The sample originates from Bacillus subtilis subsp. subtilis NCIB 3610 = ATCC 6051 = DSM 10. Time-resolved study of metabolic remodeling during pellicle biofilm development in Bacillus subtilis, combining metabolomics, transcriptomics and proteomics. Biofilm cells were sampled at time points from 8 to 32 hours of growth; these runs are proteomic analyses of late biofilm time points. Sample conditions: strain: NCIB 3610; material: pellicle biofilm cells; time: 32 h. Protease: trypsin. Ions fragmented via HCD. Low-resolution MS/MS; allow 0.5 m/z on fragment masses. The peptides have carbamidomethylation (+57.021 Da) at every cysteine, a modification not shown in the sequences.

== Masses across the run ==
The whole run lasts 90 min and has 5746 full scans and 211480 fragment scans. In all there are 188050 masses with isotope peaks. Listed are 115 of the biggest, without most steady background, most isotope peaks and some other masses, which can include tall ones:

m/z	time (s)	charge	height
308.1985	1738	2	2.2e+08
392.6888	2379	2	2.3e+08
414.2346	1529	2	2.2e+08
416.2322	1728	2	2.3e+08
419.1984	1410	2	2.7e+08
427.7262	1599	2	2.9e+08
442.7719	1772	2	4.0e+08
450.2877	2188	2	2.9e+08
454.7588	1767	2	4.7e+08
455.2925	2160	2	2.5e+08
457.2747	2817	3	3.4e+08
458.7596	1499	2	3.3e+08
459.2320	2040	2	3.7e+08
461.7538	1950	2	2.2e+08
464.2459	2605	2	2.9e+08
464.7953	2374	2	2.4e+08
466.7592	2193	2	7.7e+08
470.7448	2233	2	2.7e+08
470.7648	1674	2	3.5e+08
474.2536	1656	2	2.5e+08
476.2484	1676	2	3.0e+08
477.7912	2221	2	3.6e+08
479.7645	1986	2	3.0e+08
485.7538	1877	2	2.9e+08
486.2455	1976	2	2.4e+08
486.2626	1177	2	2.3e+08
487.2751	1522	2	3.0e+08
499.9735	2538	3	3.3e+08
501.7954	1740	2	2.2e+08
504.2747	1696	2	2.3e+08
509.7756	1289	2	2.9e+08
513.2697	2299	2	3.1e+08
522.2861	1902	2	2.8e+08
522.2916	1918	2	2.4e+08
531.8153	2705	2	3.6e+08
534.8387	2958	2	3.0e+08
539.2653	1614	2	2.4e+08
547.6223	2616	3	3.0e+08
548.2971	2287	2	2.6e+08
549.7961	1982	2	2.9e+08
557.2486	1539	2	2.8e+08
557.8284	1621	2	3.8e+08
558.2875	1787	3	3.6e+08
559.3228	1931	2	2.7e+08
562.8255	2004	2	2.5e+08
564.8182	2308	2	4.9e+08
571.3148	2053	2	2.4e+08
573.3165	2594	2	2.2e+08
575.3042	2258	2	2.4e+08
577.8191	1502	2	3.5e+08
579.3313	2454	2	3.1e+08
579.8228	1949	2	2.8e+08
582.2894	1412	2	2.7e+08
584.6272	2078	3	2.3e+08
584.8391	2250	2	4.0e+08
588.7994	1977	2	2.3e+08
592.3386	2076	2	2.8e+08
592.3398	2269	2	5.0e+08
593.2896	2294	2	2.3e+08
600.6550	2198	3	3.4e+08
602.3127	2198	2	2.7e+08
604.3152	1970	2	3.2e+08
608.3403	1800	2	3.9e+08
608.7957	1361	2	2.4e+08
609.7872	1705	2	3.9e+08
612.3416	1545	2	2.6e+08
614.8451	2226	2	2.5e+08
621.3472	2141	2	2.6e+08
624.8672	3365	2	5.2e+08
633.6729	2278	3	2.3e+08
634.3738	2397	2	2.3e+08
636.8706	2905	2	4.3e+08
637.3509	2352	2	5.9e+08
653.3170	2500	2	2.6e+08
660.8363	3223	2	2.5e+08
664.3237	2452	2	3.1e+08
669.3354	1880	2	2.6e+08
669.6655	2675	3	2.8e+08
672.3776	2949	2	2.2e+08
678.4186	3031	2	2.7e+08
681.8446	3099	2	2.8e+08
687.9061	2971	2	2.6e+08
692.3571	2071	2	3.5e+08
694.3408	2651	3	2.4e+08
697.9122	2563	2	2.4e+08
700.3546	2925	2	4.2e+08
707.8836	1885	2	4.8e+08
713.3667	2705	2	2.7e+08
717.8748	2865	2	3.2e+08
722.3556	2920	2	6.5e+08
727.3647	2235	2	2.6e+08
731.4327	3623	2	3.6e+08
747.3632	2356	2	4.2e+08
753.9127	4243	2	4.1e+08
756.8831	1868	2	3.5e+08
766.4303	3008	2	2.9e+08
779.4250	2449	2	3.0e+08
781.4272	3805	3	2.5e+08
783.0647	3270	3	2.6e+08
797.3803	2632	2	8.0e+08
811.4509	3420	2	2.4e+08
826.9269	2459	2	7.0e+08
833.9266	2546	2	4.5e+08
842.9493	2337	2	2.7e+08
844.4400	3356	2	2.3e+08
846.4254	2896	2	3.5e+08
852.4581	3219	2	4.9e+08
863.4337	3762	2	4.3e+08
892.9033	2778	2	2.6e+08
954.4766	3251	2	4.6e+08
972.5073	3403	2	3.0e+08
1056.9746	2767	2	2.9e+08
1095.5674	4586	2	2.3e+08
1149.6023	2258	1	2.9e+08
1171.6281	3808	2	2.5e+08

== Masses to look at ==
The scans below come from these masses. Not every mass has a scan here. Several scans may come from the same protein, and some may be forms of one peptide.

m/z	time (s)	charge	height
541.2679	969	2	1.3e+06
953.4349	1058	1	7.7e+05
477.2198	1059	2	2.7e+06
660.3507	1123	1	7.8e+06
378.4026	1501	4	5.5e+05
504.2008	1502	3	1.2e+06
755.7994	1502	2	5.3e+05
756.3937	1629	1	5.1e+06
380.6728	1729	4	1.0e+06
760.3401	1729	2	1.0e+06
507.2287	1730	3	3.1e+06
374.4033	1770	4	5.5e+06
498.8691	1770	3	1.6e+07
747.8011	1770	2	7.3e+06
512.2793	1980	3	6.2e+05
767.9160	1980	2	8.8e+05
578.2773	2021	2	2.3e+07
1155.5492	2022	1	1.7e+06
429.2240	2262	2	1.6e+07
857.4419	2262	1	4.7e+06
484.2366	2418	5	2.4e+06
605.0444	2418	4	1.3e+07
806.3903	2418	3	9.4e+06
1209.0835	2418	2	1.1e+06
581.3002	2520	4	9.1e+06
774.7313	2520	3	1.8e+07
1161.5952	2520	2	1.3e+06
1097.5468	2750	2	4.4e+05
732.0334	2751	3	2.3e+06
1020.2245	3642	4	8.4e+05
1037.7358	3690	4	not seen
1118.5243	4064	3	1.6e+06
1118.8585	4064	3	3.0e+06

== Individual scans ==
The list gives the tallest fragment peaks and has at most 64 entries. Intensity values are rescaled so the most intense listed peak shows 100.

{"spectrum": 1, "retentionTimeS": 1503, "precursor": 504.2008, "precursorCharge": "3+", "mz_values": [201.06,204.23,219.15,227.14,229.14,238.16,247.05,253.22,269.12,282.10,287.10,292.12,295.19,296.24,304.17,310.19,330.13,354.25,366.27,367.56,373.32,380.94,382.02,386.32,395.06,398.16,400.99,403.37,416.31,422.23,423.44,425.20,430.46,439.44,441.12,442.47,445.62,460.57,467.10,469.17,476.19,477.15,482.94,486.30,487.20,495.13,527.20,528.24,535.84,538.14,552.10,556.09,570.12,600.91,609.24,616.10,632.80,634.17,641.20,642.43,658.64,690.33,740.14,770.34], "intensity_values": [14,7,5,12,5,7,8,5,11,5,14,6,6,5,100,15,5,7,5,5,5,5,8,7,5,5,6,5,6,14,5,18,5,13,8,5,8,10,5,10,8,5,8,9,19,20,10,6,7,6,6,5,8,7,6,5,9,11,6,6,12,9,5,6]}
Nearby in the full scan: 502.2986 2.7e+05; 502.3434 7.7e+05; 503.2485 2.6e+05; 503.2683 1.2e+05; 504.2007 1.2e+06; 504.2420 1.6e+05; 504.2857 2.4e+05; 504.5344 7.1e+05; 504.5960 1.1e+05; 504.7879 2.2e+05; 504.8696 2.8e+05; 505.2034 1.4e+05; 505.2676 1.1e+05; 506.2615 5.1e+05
Leading candidate: MDGHDIAHEMM(ox)AH (prob. 65%); MDGHDIAHEM(ox)MAH (prob. 35%)
From: Probable metal-binding protein YrpE (yrpE, O05410)
Labelled peaks, assuming the first: {"227.14": "y2 +AH", "634.17": "y5 +EMM(ox)", "632.80": "y11^2+", "690.33": "y12^2+ +D", "460.57": "y12^3+", "247.05": "b2 +MD", "304.17": "b3 +G", "441.12": "b4 +H", "556.09": "b5 +D", "439.44": "b8^2+ +IAH", "487.20": "y4-18", "469.17": "y8-18^2+", "538.14": "b5-18"}

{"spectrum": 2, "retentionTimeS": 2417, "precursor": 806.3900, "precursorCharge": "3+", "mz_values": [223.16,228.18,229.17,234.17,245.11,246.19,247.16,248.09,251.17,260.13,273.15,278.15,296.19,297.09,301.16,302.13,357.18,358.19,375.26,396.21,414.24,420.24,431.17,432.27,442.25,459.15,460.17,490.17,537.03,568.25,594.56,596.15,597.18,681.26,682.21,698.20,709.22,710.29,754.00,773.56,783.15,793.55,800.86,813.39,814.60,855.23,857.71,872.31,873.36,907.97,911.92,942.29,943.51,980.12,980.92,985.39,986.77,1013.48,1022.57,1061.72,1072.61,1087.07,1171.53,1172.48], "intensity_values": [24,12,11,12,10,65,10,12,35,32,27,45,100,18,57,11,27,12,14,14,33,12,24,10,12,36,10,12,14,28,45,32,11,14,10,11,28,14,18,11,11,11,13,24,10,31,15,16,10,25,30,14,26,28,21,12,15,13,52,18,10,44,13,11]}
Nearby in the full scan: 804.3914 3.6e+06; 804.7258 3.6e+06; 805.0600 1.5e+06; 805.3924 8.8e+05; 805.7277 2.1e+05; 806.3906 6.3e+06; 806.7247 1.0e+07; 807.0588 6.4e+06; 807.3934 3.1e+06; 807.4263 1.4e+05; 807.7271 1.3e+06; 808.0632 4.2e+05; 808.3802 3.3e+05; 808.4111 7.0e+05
Leading candidate: ASHYHLYWGDDREALLDEVK (prob. 99%)
From: Probable metal-binding protein YrpE (yrpE, O05410)
Labelled peaks: {"246.19": "y2 +VK", "375.26": "y3 +E", "490.17": "y4 +D", "1072.61": "y9", "537.03": "y9^2+", "594.56": "y10^2+ +D", "773.56": "y13^2+ +WGD", "855.23": "y14^2+ +Y", "911.92": "y15^2+ +L", "980.12": "y16^2+ +H", "1061.72": "y17^2+ +Y", "754.00": "y18^3+ +H", "296.19": "b3 +ASH", "459.15": "b4 +Y", "596.15": "b5 +H", "709.22": "b6 +L", "872.31": "b7 +Y", "907.97": "b15^2+", "228.18": "y2-18", "357.18": "y3-18", "278.15": "b3-18", "431.17": "a4", "568.25": "a5 or b14^3+", "460.17": "b4 iso1", "597.18": "b5 iso1", "710.29": "b6 iso1", "873.36": "b7 iso1"}

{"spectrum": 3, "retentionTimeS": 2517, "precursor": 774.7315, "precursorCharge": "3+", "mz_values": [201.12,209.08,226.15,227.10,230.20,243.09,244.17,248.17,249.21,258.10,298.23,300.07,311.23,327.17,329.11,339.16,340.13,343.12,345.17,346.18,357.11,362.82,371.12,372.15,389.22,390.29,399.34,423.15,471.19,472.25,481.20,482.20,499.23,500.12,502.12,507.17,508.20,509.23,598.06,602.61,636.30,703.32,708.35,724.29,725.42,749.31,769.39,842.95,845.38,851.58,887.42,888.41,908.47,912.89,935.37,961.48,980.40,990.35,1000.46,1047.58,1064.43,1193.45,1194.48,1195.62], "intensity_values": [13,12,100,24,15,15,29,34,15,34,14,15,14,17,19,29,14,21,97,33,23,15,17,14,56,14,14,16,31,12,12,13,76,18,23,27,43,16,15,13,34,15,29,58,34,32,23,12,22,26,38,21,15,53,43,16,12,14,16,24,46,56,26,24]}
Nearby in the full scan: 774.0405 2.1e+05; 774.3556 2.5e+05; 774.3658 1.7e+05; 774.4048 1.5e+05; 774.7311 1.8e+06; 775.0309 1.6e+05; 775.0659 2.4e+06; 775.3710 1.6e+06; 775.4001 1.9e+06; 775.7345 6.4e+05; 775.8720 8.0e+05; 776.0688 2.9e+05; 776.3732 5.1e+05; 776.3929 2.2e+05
Leading candidate: KAEGLPQYIQFSDHSIYPTK (prob. 99%)
From: Probable metal-binding protein YrpE (yrpE, O05410)
Labelled peaks: {"248.17": "y2 +TK", "345.17": "y3 +P", "508.20": "y4 +Y", "708.35": "y6 +SI", "845.38": "y7 +H", "423.15": "y7^2+", "1047.58": "y9 +SD", "598.06": "y10^2+ +F", "912.89": "y15^2+", "329.11": "b3 +KAE", "499.23": "b5 +GL", "724.29": "b7 +PQ", "362.82": "b7^2+", "887.42": "b8 +Y", "1000.46": "b9 +I", "851.58": "b15^2+", "327.17": "y3-18", "481.20": "b5-18", "482.20": "b5-17", "980.40": "b17-18^2+", "311.23": "y5^2+ or b3-18", "500.12": "b5 iso1", "509.23": "y4 iso1", "725.42": "b7 iso1", "888.41": "b8 iso1"}

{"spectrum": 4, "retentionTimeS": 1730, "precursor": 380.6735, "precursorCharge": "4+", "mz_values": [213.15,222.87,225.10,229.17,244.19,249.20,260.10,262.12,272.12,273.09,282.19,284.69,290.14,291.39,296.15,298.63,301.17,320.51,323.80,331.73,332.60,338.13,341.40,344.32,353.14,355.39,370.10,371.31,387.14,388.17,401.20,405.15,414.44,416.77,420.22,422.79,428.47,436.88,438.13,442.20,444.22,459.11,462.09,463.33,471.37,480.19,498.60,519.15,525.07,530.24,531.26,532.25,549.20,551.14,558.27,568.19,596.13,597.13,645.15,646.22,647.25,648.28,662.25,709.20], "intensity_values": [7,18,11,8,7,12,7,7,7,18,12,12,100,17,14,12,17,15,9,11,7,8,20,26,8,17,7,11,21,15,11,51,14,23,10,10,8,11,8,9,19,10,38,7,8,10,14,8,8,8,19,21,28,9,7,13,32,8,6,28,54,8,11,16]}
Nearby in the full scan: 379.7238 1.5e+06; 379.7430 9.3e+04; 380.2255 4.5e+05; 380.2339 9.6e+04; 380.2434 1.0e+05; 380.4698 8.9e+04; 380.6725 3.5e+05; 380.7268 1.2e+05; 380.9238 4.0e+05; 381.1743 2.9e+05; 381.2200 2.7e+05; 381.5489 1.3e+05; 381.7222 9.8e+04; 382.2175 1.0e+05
Compared with scan 2, the neutral mass is about 897.48 Da lighter. The peaks in common include that scan's b3, b4, b5 and b6. Shifted by that mass, divided by the ion's charge: scan 2's y16^2+ to 531.26 (y8^2+ here).
Leading candidate: ASHYHLYWGDDR (prob. 99%)
From: Probable metal-binding protein YrpE (yrpE, O05410)
Labelled peaks: {"290.14": "y2 +DR", "405.15": "y3 +D", "462.09": "y4 +G", "531.26": "y8^2+", "296.15": "b3 +ASH", "459.11": "b4 +Y", "596.13": "b5 +H", "298.63": "b5^2+", "709.20": "b6 +L", "355.39": "b6^2+", "436.88": "b7^2+ +Y", "558.27": "b9^2+ +WG", "272.12": "y2-18", "387.14": "y3-18", "597.13": "b5 iso1"}

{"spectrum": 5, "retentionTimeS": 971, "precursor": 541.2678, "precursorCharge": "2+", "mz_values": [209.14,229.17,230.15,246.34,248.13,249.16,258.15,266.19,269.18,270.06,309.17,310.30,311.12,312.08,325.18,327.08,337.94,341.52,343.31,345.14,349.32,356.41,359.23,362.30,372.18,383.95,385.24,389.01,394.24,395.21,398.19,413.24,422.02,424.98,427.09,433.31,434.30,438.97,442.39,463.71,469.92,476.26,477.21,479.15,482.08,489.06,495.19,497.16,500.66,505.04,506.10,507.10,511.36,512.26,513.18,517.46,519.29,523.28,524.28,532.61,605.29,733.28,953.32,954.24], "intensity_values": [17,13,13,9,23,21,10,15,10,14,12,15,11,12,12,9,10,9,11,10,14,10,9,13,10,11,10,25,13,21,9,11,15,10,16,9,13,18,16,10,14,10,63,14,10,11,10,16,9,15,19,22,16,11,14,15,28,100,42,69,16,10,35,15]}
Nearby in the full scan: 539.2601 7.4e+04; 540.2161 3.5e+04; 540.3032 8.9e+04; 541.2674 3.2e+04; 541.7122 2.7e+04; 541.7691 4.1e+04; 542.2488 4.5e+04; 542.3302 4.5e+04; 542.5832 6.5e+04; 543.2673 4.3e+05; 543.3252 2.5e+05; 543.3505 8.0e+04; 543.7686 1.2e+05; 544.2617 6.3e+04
Leading candidate: KGYQTDVDR (prob. 90%)
From: Probable metal-binding protein YrpE (yrpE, O05410)
Labelled peaks: {"389.01": "y3 +VDR", "605.29": "y5 +TD", "733.28": "y6 +Q", "953.32": "y8 +GY", "349.32": "b3 +KGY", "477.21": "b4 +Q", "532.61": "parent-18^2+", "954.24": "y8 iso1"}

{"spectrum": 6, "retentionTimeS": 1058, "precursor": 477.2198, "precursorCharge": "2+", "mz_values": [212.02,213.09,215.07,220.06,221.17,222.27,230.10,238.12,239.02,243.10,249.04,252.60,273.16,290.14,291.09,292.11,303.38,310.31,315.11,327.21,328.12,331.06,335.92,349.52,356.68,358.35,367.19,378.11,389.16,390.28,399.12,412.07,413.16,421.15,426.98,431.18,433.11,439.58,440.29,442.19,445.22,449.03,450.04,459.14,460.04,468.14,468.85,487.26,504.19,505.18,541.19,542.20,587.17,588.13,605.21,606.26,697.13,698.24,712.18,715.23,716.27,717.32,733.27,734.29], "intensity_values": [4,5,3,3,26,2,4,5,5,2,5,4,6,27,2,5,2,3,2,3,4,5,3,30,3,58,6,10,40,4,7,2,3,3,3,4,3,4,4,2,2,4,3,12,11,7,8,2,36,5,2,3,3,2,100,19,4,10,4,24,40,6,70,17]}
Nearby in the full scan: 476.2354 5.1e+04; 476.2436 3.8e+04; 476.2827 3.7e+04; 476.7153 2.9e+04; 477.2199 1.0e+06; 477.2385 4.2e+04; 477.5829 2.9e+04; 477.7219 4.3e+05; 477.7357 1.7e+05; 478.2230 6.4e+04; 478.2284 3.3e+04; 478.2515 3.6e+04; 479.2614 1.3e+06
Relative to scan 5, this peptide measures about 128.10 Da lighter. Recurring here: that scan's y3, y5 and y6. Moved by the same mass: that scan's b3 to 221.17 (b2 here).
Leading candidate: GYQTDVDR (prob. 99%)
From: Probable metal-binding protein YrpE (yrpE, O05410)
Labelled peaks: {"290.14": "y2 +DR", "389.16": "y3 +V", "504.19": "y4 +D", "605.21": "y5 +T", "733.27": "y6 +Q", "221.17": "b2 +GY", "715.23": "y6-18", "716.27": "y6-17", "331.06": "b3-18", "433.11": "b4-17", "390.28": "y3 iso1", "505.18": "y4 iso1", "606.26": "y5 iso1", "717.32": "y6-17 iso1", "734.29": "y6 iso1"}

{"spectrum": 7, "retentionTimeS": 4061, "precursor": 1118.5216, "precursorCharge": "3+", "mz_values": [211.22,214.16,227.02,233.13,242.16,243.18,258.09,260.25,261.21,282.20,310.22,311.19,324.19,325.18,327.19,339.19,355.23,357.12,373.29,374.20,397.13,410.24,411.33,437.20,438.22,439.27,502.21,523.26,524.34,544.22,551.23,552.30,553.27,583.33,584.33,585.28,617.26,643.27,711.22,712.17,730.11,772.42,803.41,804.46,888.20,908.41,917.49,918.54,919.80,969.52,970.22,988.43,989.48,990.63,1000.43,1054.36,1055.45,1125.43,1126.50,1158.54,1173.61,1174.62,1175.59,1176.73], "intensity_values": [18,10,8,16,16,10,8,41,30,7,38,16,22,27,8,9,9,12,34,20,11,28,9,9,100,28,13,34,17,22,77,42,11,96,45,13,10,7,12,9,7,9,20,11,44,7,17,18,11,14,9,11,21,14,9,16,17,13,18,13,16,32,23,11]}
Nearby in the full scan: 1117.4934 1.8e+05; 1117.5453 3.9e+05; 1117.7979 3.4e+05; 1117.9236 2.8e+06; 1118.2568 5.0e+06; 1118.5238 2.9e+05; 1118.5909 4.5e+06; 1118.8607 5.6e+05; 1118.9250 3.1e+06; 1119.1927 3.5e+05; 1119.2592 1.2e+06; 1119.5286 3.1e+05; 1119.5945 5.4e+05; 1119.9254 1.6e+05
Leading candidate: LLSDWEGDWQSVYPYLQDGTLDEVFSYK (prob. 90%)
From: Probable metal-binding protein YrpE (yrpE, O05410)
Labelled peaks: {"310.22": "y2 +YK", "397.13": "y3 +S", "544.22": "y4 +F", "643.27": "y5 +V", "772.42": "y6 +E", "1000.43": "y8 +LD", "551.23": "y9^2+ +T", "1158.54": "y10 +G", "888.20": "y15^2+", "969.52": "y16^2+ +Y", "1126.50": "y19^2+ +QSV", "227.02": "b2 +LL"}

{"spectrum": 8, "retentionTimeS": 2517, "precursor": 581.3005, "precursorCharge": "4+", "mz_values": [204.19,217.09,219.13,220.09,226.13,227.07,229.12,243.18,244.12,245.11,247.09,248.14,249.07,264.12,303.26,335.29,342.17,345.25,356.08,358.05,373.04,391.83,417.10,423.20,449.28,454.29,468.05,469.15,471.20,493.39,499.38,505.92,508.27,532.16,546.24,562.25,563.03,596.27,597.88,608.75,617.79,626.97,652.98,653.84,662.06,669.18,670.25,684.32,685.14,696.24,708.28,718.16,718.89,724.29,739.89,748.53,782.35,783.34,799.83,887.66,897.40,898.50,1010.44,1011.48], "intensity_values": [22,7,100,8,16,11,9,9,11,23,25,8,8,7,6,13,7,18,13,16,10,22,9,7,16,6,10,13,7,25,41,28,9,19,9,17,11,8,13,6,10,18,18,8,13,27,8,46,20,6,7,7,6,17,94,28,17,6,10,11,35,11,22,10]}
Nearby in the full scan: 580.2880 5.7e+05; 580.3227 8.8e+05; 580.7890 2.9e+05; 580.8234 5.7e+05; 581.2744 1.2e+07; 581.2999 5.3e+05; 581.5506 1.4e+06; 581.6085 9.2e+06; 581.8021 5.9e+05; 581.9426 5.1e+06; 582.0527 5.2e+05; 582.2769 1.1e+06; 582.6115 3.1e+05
Same neutral mass as scan 3, in a different charge state and at about the same time. Recurring here: that scan's b5, b7, b8, y3, y4, y6, y7^2+ and y10^2+.
Leading candidate: KAEGLPQYIQFSDHSIYPTK (prob. 90%)
From: Probable metal-binding protein YrpE (yrpE, O05410)
Labelled peaks: {"345.25": "y3 +PTK", "508.27": "y4 +Y", "708.28": "y6 +SI", "423.20": "y7^2+ +H", "597.88": "y10^2+ +FSD", "662.06": "y11^2+ +Q", "799.83": "y13^2+ +YI", "608.75": "y15^3+ +PQ", "499.38": "b5", "596.27": "b6 +P", "724.29": "b7 +Q", "887.66": "b8 +Y"}

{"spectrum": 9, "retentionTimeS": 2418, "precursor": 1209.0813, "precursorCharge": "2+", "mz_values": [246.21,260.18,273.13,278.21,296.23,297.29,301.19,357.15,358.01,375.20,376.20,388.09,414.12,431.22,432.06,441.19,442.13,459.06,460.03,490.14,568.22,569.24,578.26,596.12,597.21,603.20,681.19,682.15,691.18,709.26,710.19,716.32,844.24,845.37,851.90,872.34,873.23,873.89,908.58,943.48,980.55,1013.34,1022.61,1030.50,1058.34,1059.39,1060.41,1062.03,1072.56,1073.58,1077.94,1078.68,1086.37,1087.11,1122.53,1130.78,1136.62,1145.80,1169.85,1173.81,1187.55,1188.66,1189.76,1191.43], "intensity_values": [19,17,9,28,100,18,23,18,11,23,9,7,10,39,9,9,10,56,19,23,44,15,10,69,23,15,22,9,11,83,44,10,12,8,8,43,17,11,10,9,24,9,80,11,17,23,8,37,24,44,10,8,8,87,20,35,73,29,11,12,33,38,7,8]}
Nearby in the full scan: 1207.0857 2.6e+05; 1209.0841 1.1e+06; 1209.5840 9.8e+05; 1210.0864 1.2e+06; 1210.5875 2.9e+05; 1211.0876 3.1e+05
The same neutral mass as scan 2, in a different charge state and at about the same time. Recurring here: that scan's b4, b5, b6, b7, y2, y3, y4 and y9.
Leading candidate: ASHYHLYWGDDREALLDEVK (prob. 99%)
From: Probable metal-binding protein YrpE (yrpE, O05410)
Labelled peaks: {"246.21": "y2 +VK", "375.20": "y3 +E", "490.14": "y4 +D", "603.20": "y5 +L", "716.32": "y6 +L", "1072.56": "y9 +REA", "1187.55": "y10 +D", "296.23": "b3 +ASH", "459.06": "b4 +Y", "596.12": "b5 +H", "709.26": "b6 +L", "872.34": "b7 +Y", "1058.34": "b8 +W", "357.15": "y3-18", "441.19": "b4-18", "578.26": "b5-18", "691.18": "b6-18", "568.22": "a5", "681.19": "a6", "844.24": "a7", "1030.50": "a8", "460.03": "b4 iso1", "597.21": "b5 iso1", "710.19": "b6 iso1", "873.23": "b7 iso1"}

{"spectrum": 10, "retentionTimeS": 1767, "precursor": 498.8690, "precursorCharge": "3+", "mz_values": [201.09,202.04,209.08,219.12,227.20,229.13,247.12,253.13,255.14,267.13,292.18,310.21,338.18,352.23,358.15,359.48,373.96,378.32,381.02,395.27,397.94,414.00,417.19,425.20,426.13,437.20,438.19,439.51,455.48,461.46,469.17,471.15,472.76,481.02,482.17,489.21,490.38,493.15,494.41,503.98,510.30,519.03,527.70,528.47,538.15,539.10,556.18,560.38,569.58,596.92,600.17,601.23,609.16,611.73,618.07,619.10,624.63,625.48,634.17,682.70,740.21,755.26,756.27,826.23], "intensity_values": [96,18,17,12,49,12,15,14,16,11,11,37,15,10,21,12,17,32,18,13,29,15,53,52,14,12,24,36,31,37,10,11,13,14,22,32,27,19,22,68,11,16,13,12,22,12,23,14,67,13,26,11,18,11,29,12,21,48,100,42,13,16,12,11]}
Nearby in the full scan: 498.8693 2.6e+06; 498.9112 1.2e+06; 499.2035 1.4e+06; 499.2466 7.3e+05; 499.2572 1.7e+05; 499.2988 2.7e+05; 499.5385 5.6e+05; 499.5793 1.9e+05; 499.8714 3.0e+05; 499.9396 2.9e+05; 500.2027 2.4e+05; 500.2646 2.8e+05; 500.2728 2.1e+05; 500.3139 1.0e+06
Leading candidate: MDGHDIAHEMMAH (prob. 99%)
From: Probable metal-binding protein YrpE (yrpE, O05410)
Labelled peaks: {"227.20": "y2 +AH", "358.15": "y3 +M", "489.21": "y4 +M", "618.07": "y5 +E", "755.26": "y6 +H", "378.32": "y6^2+", "826.23": "y7 +A", "414.00": "y7^2+", "527.70": "y9^2+ +DI", "417.19": "y11^3+ +GH", "682.70": "y12^2+ +D", "455.48": "y12^3+", "247.12": "b2 +MD", "556.18": "b5 +GHD", "740.21": "b7 +IA", "439.51": "b8^2+ +H", "503.98": "b9^2+ +E", "569.58": "b10^2+ +M", "209.08": "y2-18", "471.15": "y4-18", "538.15": "b5-18", "219.12": "a2", "493.15": "parent-18^3+", "619.10": "y5 iso1"}

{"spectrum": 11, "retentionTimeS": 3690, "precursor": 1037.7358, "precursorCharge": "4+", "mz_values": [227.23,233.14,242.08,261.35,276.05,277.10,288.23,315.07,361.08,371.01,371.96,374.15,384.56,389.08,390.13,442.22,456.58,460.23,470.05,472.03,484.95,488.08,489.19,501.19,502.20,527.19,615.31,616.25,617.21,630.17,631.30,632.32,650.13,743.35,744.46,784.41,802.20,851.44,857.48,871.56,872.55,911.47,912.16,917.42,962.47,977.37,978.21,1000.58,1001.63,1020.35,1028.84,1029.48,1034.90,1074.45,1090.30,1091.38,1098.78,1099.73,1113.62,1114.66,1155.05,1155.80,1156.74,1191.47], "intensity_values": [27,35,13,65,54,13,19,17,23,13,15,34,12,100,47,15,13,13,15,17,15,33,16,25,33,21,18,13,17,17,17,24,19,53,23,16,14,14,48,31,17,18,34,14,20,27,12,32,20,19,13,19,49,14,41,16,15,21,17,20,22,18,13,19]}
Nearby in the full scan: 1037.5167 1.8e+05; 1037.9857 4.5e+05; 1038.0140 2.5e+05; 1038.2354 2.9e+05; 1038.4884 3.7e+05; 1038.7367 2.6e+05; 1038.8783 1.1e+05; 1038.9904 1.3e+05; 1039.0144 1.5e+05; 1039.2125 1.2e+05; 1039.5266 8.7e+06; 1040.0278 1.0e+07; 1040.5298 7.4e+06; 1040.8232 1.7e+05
Leading candidate: none found

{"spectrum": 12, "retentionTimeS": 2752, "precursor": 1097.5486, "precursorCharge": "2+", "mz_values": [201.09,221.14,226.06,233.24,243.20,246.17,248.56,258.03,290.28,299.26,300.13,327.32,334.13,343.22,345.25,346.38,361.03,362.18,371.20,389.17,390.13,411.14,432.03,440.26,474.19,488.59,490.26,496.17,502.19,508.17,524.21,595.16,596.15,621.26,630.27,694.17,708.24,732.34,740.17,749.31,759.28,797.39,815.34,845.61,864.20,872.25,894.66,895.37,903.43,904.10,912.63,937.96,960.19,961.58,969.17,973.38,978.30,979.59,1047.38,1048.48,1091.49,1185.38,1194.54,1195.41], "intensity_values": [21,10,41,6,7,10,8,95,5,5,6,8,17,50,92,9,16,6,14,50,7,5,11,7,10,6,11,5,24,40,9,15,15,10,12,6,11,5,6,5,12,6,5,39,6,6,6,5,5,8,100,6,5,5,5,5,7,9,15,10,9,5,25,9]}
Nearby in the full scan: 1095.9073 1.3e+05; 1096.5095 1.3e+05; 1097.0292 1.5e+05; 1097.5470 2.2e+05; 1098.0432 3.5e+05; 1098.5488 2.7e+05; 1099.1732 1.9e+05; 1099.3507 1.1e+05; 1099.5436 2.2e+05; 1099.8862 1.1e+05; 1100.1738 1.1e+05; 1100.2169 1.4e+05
Relative to scan 3, the neutral mass is about 128.09 Da lighter. The peaks in common include scan 3's y3, y4, y6, y7, y9 and y15^2+. Shifted by that mass: that scan's b3 to 201.09 (b2 here), b5 to 371.20 (b4 here), b7 to 596.15 (b6 here), b8 to 759.28 (b7 here), b9 to 872.25 (b8 here).
Leading candidate: AEGLPQYIQFSDHSIYPTK (prob. 99%)
From: Probable metal-binding protein YrpE (yrpE, O05410)
Labelled peaks: {"345.25": "y3 +PTK", "508.17": "y4 +Y", "621.26": "y5 +I", "708.24": "y6 +S", "845.61": "y7 +H", "1047.38": "y9 +SD", "524.21": "y9^2+", "1194.54": "y10 +F", "912.63": "y15^2+", "969.17": "y16^2+ +L", "201.09": "b2 +AE", "258.03": "b3 +G", "371.20": "b4 +L", "596.15": "b6 +PQ", "759.28": "b7 +Y", "872.25": "b8 +I", "490.26": "y4-18", "343.22": "a4", "440.26": "a5", "1048.48": "y9 iso1", "1195.41": "y10 iso1"}

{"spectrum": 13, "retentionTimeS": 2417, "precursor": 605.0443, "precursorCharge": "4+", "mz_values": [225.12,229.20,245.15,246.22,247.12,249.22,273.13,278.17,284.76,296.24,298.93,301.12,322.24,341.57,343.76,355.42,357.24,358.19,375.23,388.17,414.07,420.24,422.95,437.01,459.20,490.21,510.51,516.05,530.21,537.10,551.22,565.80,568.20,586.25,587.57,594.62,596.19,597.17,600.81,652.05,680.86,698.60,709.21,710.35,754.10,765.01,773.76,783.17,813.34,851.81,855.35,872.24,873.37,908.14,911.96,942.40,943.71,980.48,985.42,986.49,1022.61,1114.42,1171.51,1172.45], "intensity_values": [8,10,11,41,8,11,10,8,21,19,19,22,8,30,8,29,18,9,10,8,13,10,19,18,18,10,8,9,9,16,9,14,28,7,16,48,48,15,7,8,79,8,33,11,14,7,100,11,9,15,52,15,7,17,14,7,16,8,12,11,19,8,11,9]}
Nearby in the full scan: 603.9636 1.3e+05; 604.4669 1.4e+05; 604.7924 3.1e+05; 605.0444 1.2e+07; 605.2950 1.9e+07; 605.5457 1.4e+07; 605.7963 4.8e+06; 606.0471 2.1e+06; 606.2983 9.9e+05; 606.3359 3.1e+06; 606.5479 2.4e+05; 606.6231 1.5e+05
Same neutral mass as scan 9, at another charge and at about the same time. The peaks in common include that scan's b3, b4, b5, b6, b7, y2, y3 and y4.
Leading candidate: ASHYHLYWGDDREALLDEVK (prob. 99%)
From: Probable metal-binding protein YrpE (yrpE, O05410)
Labelled peaks: {"246.22": "y2 +VK", "375.23": "y3 +E", "490.21": "y4 +D", "594.62": "y10^2+", "652.05": "y11^2+ +D", "773.76": "y13^2+ +WG", "516.05": "y13^3+", "855.35": "y14^2+ +Y", "296.24": "b3 +ASH", "459.20": "b4 +Y", "596.19": "b5 +H", "298.93": "b5^2+", "709.21": "b6 +L", "355.42": "b6^2+", "872.24": "b7 +Y", "437.01": "b7^2+", "851.81": "b14^2+", "908.14": "b15^2+ +L", "229.20": "y2-17", "357.24": "y3-18", "586.25": "y5-17", "278.17": "b3-18", "568.20": "b14^3+ or a5", "600.81": "parent-18^4+", "597.17": "b5 iso1", "710.35": "b6 iso1", "873.37": "b7 iso1"}

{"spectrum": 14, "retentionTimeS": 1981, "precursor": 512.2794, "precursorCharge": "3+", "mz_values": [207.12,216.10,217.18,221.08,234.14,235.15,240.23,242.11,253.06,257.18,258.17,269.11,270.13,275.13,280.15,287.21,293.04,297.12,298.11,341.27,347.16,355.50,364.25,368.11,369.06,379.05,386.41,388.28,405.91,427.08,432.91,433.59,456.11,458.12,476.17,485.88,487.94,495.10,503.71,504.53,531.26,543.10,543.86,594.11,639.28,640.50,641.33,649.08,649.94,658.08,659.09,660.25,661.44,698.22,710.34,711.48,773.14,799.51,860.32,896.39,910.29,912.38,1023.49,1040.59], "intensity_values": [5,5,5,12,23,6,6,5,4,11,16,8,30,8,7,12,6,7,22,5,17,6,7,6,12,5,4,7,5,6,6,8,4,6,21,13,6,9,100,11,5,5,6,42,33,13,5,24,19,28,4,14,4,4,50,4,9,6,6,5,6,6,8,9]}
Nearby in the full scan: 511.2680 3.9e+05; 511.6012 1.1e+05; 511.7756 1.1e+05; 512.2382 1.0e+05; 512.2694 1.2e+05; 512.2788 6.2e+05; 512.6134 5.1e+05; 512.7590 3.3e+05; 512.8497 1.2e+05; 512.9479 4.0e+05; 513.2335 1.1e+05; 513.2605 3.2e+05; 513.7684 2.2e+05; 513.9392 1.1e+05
Leading candidate: GYQTDVDRIVIQK (prob. 99%)
From: Probable metal-binding protein YrpE (yrpE, O05410)
Labelled peaks: {"275.13": "y2 +QK", "388.28": "y3 +I", "379.05": "y6^2+ +RIV", "485.88": "y8^2+ +VD", "594.11": "y10^2+ +TD", "658.08": "y11^2+ +Q", "221.08": "b2 +GY", "257.18": "y2-18", "258.17": "y2-17", "649.08": "y11-18^2+"}

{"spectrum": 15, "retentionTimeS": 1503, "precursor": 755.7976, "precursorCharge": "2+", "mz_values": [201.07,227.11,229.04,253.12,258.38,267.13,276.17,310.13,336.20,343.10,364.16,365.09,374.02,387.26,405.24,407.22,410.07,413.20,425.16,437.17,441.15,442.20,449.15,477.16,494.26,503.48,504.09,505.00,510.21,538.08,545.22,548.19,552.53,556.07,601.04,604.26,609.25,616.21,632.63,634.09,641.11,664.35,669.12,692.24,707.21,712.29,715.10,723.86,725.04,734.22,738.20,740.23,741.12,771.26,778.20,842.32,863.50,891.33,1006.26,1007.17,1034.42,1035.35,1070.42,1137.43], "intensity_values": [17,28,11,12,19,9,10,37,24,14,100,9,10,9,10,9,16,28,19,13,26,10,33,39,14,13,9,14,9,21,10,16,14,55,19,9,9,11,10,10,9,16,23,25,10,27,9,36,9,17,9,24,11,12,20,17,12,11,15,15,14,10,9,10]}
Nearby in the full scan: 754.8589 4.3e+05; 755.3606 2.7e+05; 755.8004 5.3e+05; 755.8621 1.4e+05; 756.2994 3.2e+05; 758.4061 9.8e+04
Compared with scan 10, this peptide measures about 16.00 Da heavier. Shared peaks include scan 10's b5, b7 and y2. Shifted by that mass: scan 10's y3 to 374.02, y5 to 634.09, y6 to 771.26, y7 to 842.32.
Leading candidate: MDGHDIAHEMM(ox)AH (prob. 95%)
From: Probable metal-binding protein YrpE (yrpE, O05410)
Labelled peaks: {"227.11": "y2 +AH", "374.02": "y3 +M(ox)", "634.09": "y5 +EM", "771.26": "y6 +H", "842.32": "y7 +A", "1070.42": "y9 +DI", "604.26": "y10^2+ +H", "441.15": "b4", "556.07": "b5 +D", "740.23": "b7 +IA", "1137.43": "b10 +HEM", "616.21": "y5-18", "229.04": "b2-18", "538.08": "b5-18", "712.29": "a7", "442.20": "b4 iso1", "741.12": "b7 iso1"}

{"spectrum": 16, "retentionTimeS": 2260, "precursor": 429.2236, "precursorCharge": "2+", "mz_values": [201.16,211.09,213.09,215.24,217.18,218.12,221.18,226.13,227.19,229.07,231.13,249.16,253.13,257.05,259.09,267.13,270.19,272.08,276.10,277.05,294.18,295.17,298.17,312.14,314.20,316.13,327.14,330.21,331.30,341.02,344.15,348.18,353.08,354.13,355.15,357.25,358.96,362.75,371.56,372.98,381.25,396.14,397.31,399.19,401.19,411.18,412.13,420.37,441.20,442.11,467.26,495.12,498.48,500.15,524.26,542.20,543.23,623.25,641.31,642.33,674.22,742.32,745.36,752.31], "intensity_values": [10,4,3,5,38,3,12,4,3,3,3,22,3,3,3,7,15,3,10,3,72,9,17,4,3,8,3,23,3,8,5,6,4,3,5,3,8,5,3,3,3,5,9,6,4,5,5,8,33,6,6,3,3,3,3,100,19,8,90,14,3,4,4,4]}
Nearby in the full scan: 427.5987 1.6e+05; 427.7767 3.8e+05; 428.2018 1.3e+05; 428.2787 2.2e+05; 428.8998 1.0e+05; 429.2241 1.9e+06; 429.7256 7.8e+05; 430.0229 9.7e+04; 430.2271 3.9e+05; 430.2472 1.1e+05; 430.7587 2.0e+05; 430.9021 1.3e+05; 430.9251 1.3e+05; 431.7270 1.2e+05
Leading candidate: DTVTFFK (prob. 99%)
From: Probable metal-binding protein YrpE (yrpE, O05410)
Labelled peaks: {"294.18": "y2 +FK", "441.20": "y3 +F", "542.20": "y4 +T", "641.31": "y5 +V", "742.32": "y6 +T", "217.18": "b2 +DT", "316.13": "b3 +V", "276.10": "y2-18", "524.26": "y4-18", "298.17": "b3-18", "399.19": "b4-18", "420.37": "parent-18^2+", "442.11": "y3 iso1", "543.23": "y4 iso1", "642.33": "y5 iso1"}

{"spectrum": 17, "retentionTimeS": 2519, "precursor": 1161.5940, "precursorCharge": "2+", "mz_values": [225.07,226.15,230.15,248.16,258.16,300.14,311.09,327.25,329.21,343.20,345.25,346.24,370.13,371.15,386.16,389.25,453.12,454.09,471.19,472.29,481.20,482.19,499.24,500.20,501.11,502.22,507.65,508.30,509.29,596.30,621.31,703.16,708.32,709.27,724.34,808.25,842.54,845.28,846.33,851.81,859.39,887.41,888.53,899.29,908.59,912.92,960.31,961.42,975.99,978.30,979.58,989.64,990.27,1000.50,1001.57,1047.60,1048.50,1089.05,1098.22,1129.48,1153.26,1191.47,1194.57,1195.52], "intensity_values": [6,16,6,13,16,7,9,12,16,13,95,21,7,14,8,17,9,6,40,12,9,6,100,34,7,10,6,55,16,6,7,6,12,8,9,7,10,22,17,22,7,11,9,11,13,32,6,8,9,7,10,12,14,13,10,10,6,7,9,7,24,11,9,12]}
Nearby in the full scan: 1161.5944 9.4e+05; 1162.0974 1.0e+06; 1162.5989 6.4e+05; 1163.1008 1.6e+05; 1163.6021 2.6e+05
Same neutral mass as scan 8, at another charge and at about the same time. The peaks in common include scan 8's b5, b6, b7, b8, y3, y4 and y6.
Leading candidate: KAEGLPQYIQFSDHSIYPTK (prob. 99%)
From: Probable metal-binding protein YrpE (yrpE, O05410)
Labelled peaks: {"248.16": "y2 +TK", "345.25": "y3 +P", "508.30": "y4 +Y", "621.31": "y5 +I", "708.32": "y6 +S", "1047.60": "y9 +SDH", "1194.57": "y10 +F", "912.92": "y15^2+", "329.21": "b3 +KAE", "386.16": "b4 +G", "499.24": "b5 +L", "596.30": "b6 +P", "724.34": "b7 +Q", "887.41": "b8 +Y", "1000.50": "b9 +I", "989.64": "b17^2+", "230.15": "y2-18", "327.25": "y3-18", "311.09": "b3-18", "481.20": "b5-18", "859.39": "a8", "500.20": "b5 iso1", "509.29": "y4 iso1", "1001.57": "b9 iso1", "1048.50": "y9 iso1"}

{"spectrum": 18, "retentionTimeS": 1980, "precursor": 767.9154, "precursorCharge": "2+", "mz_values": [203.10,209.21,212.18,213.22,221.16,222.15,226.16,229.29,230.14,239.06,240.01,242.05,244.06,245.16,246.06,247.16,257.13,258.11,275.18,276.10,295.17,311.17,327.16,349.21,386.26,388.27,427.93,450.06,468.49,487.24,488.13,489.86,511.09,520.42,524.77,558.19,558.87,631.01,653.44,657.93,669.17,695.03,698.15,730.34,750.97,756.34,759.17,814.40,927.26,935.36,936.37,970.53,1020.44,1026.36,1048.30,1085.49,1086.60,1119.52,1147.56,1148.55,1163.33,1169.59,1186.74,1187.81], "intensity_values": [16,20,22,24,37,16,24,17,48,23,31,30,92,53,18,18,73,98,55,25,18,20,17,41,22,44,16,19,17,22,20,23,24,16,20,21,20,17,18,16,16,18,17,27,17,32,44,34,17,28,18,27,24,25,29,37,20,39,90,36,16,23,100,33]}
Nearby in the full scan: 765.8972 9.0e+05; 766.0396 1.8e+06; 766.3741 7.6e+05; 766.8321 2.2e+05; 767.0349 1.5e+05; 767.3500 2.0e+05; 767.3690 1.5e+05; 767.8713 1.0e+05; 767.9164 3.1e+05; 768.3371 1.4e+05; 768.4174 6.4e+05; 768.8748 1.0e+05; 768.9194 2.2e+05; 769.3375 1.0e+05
The same neutral mass as scan 14, at another charge and at about the same time. The peaks in common include scan 14's b2, y2, y3 and y11^2+.
Leading candidate: GYQTDVDRIVIQK (prob. 99%)
From: Probable metal-binding protein YrpE (yrpE, O05410)
Labelled peaks: {"275.18": "y2 +QK", "388.27": "y3 +I", "487.24": "y4 +V", "756.34": "y6 +RI", "970.53": "y8 +VD", "1085.49": "y9 +D", "1186.74": "y10 +T", "657.93": "y11^2+ +Q", "221.16": "b2 +GY", "349.21": "b3 +Q", "450.06": "b4 +T", "935.36": "b8", "1048.30": "b9 +I", "1147.56": "b10 +V", "631.01": "b11^2+ +I", "695.03": "b12^2+ +Q", "257.13": "y2-18", "1169.59": "y10-17", "203.10": "b2-18", "759.17": "parent-18^2+", "936.37": "b8 iso1", "1086.60": "y9 iso1", "1148.55": "b10 iso1", "1187.81": "y10 iso1"}

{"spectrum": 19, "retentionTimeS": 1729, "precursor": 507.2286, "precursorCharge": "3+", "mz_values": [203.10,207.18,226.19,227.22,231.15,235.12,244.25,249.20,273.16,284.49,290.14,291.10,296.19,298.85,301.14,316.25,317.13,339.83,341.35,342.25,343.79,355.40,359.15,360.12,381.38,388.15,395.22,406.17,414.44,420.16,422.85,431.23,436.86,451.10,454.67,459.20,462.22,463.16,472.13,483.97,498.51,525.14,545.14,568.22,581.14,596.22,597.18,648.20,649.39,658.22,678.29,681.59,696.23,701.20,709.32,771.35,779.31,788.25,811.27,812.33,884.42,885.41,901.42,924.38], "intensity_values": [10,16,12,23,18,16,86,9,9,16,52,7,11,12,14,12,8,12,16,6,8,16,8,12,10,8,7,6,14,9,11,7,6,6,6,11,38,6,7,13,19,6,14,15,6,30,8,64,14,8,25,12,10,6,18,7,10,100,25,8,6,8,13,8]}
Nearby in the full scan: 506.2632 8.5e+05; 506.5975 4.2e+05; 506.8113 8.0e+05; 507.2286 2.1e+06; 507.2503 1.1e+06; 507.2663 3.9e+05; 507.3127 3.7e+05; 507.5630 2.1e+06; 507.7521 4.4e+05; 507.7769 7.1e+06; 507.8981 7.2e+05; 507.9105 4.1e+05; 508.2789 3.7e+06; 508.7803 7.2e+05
Same neutral mass as scan 4, at another charge and at about the same time. Recurring here: scan 4's b4, b5, b5^2+, b6, b6^2+, b7^2+, y2 and y4.
Leading candidate: ASHYHLYWGDDR (prob. 99%)
From: Probable metal-binding protein YrpE (yrpE, O05410)
Labelled peaks: {"290.14": "y2 +DR", "203.10": "y3^2+ +D", "462.22": "y4 +G", "648.20": "y5 +W", "811.27": "y6 +Y", "406.17": "y6^2+", "924.38": "y7 +L", "681.59": "y10^2+ +HYH", "296.19": "b3 +ASH", "459.20": "b4 +Y", "596.22": "b5 +H", "298.85": "b5^2+", "709.32": "b6 +L", "355.40": "b6^2+", "436.86": "b7^2+ +Y", "388.15": "y3-17", "431.23": "a4", "568.22": "a5", "463.16": "y4 iso1", "597.18": "b5 iso1", "649.39": "y5 iso1", "812.33": "y6 iso1"}

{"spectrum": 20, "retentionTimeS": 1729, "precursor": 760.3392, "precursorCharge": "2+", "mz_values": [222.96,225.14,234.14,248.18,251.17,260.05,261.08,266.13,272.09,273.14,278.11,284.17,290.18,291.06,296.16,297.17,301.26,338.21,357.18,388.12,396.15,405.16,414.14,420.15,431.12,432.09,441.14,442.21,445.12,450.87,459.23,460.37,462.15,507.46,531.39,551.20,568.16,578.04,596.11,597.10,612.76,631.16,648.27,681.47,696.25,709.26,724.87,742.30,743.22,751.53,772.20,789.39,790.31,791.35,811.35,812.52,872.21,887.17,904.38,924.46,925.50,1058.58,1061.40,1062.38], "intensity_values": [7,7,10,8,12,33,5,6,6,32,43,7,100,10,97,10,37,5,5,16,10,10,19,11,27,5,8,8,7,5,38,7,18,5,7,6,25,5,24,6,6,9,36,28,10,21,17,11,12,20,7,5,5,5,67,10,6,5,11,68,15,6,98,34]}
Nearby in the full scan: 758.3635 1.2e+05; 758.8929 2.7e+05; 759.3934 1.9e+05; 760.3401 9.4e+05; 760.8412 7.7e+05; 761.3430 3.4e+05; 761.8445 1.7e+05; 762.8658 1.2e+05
The same neutral mass as scan 19, at another charge and at about the same time. Shared peaks include scan 19's b4, b6, y2, y4, y5, y6, y7 and y10^2+.
Leading candidate: ASHYHLYWGDDR (prob. 99%)
From: Probable metal-binding protein YrpE (yrpE, O05410)
Labelled peaks: {"290.18": "y2 +DR", "405.16": "y3 +D", "462.15": "y4 +G", "648.27": "y5 +W", "811.35": "y6 +Y", "924.46": "y7 +L", "1061.40": "y8 +H", "531.39": "y8^2+", "612.76": "y9^2+ +Y", "681.47": "y10^2+ +H", "724.87": "y11^2+ +S", "296.16": "b3 +ASH", "459.23": "b4 +Y", "709.26": "b6 +HL", "1058.58": "b8 +YW", "272.09": "y2-18", "273.14": "y2-17", "388.12": "y3-17", "445.12": "y4-17", "631.16": "y5-17", "278.11": "b3-18", "441.14": "b4-18", "431.12": "a4", "751.53": "parent-18^2+", "460.37": "b4 iso1", "812.52": "y6 iso1", "925.50": "y7 iso1", "1062.38": "y8 iso1"}

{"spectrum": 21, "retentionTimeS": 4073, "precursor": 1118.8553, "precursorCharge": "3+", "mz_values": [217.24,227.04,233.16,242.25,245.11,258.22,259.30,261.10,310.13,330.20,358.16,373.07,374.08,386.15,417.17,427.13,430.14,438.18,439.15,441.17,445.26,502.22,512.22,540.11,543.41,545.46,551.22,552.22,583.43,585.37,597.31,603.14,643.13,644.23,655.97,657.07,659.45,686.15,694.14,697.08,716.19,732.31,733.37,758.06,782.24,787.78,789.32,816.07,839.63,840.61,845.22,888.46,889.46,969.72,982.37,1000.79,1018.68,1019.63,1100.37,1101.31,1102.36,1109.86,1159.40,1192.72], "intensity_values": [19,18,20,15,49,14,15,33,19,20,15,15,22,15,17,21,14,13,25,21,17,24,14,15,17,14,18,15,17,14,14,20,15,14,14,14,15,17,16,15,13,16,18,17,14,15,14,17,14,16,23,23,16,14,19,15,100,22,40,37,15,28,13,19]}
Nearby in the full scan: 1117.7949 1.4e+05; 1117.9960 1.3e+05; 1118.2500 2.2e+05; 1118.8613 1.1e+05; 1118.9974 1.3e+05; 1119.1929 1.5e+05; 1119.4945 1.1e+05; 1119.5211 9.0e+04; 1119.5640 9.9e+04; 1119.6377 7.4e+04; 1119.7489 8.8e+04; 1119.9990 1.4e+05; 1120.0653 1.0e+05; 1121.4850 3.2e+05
Leading candidate: none found

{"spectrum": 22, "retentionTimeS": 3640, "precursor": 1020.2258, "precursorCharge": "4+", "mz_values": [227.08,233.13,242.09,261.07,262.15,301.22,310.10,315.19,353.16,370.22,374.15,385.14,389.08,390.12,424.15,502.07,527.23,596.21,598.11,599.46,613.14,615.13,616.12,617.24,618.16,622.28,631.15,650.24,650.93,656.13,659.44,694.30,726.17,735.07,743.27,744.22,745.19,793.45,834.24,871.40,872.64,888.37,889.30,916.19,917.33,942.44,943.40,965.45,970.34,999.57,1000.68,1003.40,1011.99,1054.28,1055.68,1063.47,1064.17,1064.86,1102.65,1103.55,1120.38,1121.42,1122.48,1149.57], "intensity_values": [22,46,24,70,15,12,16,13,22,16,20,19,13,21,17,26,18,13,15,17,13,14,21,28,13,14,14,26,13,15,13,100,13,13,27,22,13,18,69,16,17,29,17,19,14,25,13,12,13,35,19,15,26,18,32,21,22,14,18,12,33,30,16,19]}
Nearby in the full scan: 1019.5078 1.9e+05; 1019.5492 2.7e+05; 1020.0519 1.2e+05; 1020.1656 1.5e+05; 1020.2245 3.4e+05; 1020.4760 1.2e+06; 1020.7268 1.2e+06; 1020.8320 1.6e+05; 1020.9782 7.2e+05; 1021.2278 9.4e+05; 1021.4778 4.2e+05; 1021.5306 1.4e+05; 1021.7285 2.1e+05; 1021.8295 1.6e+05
Leading candidate: LLSDWEGDWQSVYPYLQDGTLDEVFSYKSEHEGGK (prob. 99%)
From: Probable metal-binding protein YrpE (yrpE, O05410)
Labelled peaks: {"261.07": "y3 +GGK", "390.12": "y4 +E", "527.23": "y5 +H", "656.13": "y6 +E", "743.27": "y7 +S", "871.40": "y8 +K", "1121.42": "y10 +SY", "999.57": "y18^2+", "1063.47": "y19^2+ +Q", "1120.38": "y20^2+ +L", "227.08": "b2 +LL", "726.17": "b6-18 or y7-17", "888.37": "a8 or y23^3+", "1122.48": "y10 iso1"}

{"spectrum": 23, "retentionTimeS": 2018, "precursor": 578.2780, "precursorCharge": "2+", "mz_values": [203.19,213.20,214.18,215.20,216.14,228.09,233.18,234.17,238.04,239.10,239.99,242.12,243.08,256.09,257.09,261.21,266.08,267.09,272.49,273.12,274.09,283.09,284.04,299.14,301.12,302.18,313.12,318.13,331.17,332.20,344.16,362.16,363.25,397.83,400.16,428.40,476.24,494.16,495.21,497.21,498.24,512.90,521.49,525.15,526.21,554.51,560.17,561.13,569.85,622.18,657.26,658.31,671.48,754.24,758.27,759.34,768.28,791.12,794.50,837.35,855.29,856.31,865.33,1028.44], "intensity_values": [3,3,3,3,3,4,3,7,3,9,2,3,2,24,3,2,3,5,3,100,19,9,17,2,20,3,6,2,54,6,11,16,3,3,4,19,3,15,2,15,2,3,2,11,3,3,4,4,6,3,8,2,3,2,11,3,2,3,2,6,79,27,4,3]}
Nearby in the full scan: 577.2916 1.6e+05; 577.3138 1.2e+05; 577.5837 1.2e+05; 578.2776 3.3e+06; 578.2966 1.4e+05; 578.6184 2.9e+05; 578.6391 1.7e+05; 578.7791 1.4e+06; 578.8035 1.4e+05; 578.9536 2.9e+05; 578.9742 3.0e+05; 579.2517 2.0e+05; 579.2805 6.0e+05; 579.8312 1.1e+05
Leading candidate: NWPTYYPSK (prob. 99%)
From: Probable metal-binding protein YrpE (yrpE, O05410)
Labelled peaks: {"234.17": "y2 +SK", "331.17": "y3 +P", "494.16": "y4 +Y", "657.26": "y5 +Y", "758.27": "y6 +T", "855.29": "y7 +P", "428.40": "y7^2+", "301.12": "b2 +NW", "313.12": "y3-18", "476.24": "y4-18", "837.35": "y7-18", "283.09": "b2-18", "284.04": "b2-17", "273.12": "a2", "495.21": "y4 iso1", "658.31": "y5 iso1", "759.34": "y6 iso1", "856.31": "y7 iso1"}

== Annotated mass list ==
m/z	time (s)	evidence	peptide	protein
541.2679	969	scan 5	KGYQTDVDR	yrpE
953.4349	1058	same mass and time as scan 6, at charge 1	GYQTDVDR	yrpE
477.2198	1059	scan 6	GYQTDVDR	yrpE
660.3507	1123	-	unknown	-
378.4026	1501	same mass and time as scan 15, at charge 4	MDGHDIAHEMM(ox)AH	yrpE
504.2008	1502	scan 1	MDGHDIAHEMM(ox)AH (site uncertain)	yrpE
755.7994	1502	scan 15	MDGHDIAHEMM(ox)AH	yrpE
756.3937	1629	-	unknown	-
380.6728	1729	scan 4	ASHYHLYWGDDR	yrpE
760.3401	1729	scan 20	ASHYHLYWGDDR	yrpE
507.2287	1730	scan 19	ASHYHLYWGDDR	yrpE
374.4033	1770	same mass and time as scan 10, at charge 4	MDGHDIAHEMMAH	yrpE
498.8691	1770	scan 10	MDGHDIAHEMMAH	yrpE
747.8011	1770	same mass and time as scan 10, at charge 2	MDGHDIAHEMMAH	yrpE
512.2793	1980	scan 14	GYQTDVDRIVIQK	yrpE
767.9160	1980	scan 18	GYQTDVDRIVIQK	yrpE
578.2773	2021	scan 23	NWPTYYPSK	yrpE
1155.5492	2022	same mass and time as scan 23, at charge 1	NWPTYYPSK	yrpE
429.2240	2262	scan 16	DTVTFFK	yrpE
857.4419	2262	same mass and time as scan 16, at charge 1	DTVTFFK	yrpE
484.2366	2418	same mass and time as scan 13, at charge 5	ASHYHLYWGDDREALLDEVK	yrpE
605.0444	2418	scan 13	ASHYHLYWGDDREALLDEVK	yrpE
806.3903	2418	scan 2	ASHYHLYWGDDREALLDEVK	yrpE
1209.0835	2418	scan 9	ASHYHLYWGDDREALLDEVK	yrpE
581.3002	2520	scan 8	KAEGLPQYIQFSDHSIYPTK	yrpE
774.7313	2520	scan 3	KAEGLPQYIQFSDHSIYPTK	yrpE
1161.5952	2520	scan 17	KAEGLPQYIQFSDHSIYPTK	yrpE
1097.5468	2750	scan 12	AEGLPQYIQFSDHSIYPTK	yrpE
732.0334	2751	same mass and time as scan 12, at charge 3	AEGLPQYIQFSDHSIYPTK	yrpE
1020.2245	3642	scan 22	LLSDWEGDWQSVYPYLQDGTLDEVFSYKSEHEGGK	yrpE
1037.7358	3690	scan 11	unknown	-
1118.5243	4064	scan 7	LLSDWEGDWQSVYPYLQDGTLDEVFSYK	yrpE
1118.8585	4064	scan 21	unknown	-

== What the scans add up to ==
- Scans 1, 2, 3, 4, 5, 6, 7, 8, 9, 10, 12, 13, 14, 15, 16, 17, 18, 19, 20, 22 and 23: 12 peptides of Probable metal-binding protein YrpE (yrpE, O05410). These scans cover residues 90-124, 135-155 and 190-251 of its 251 residues.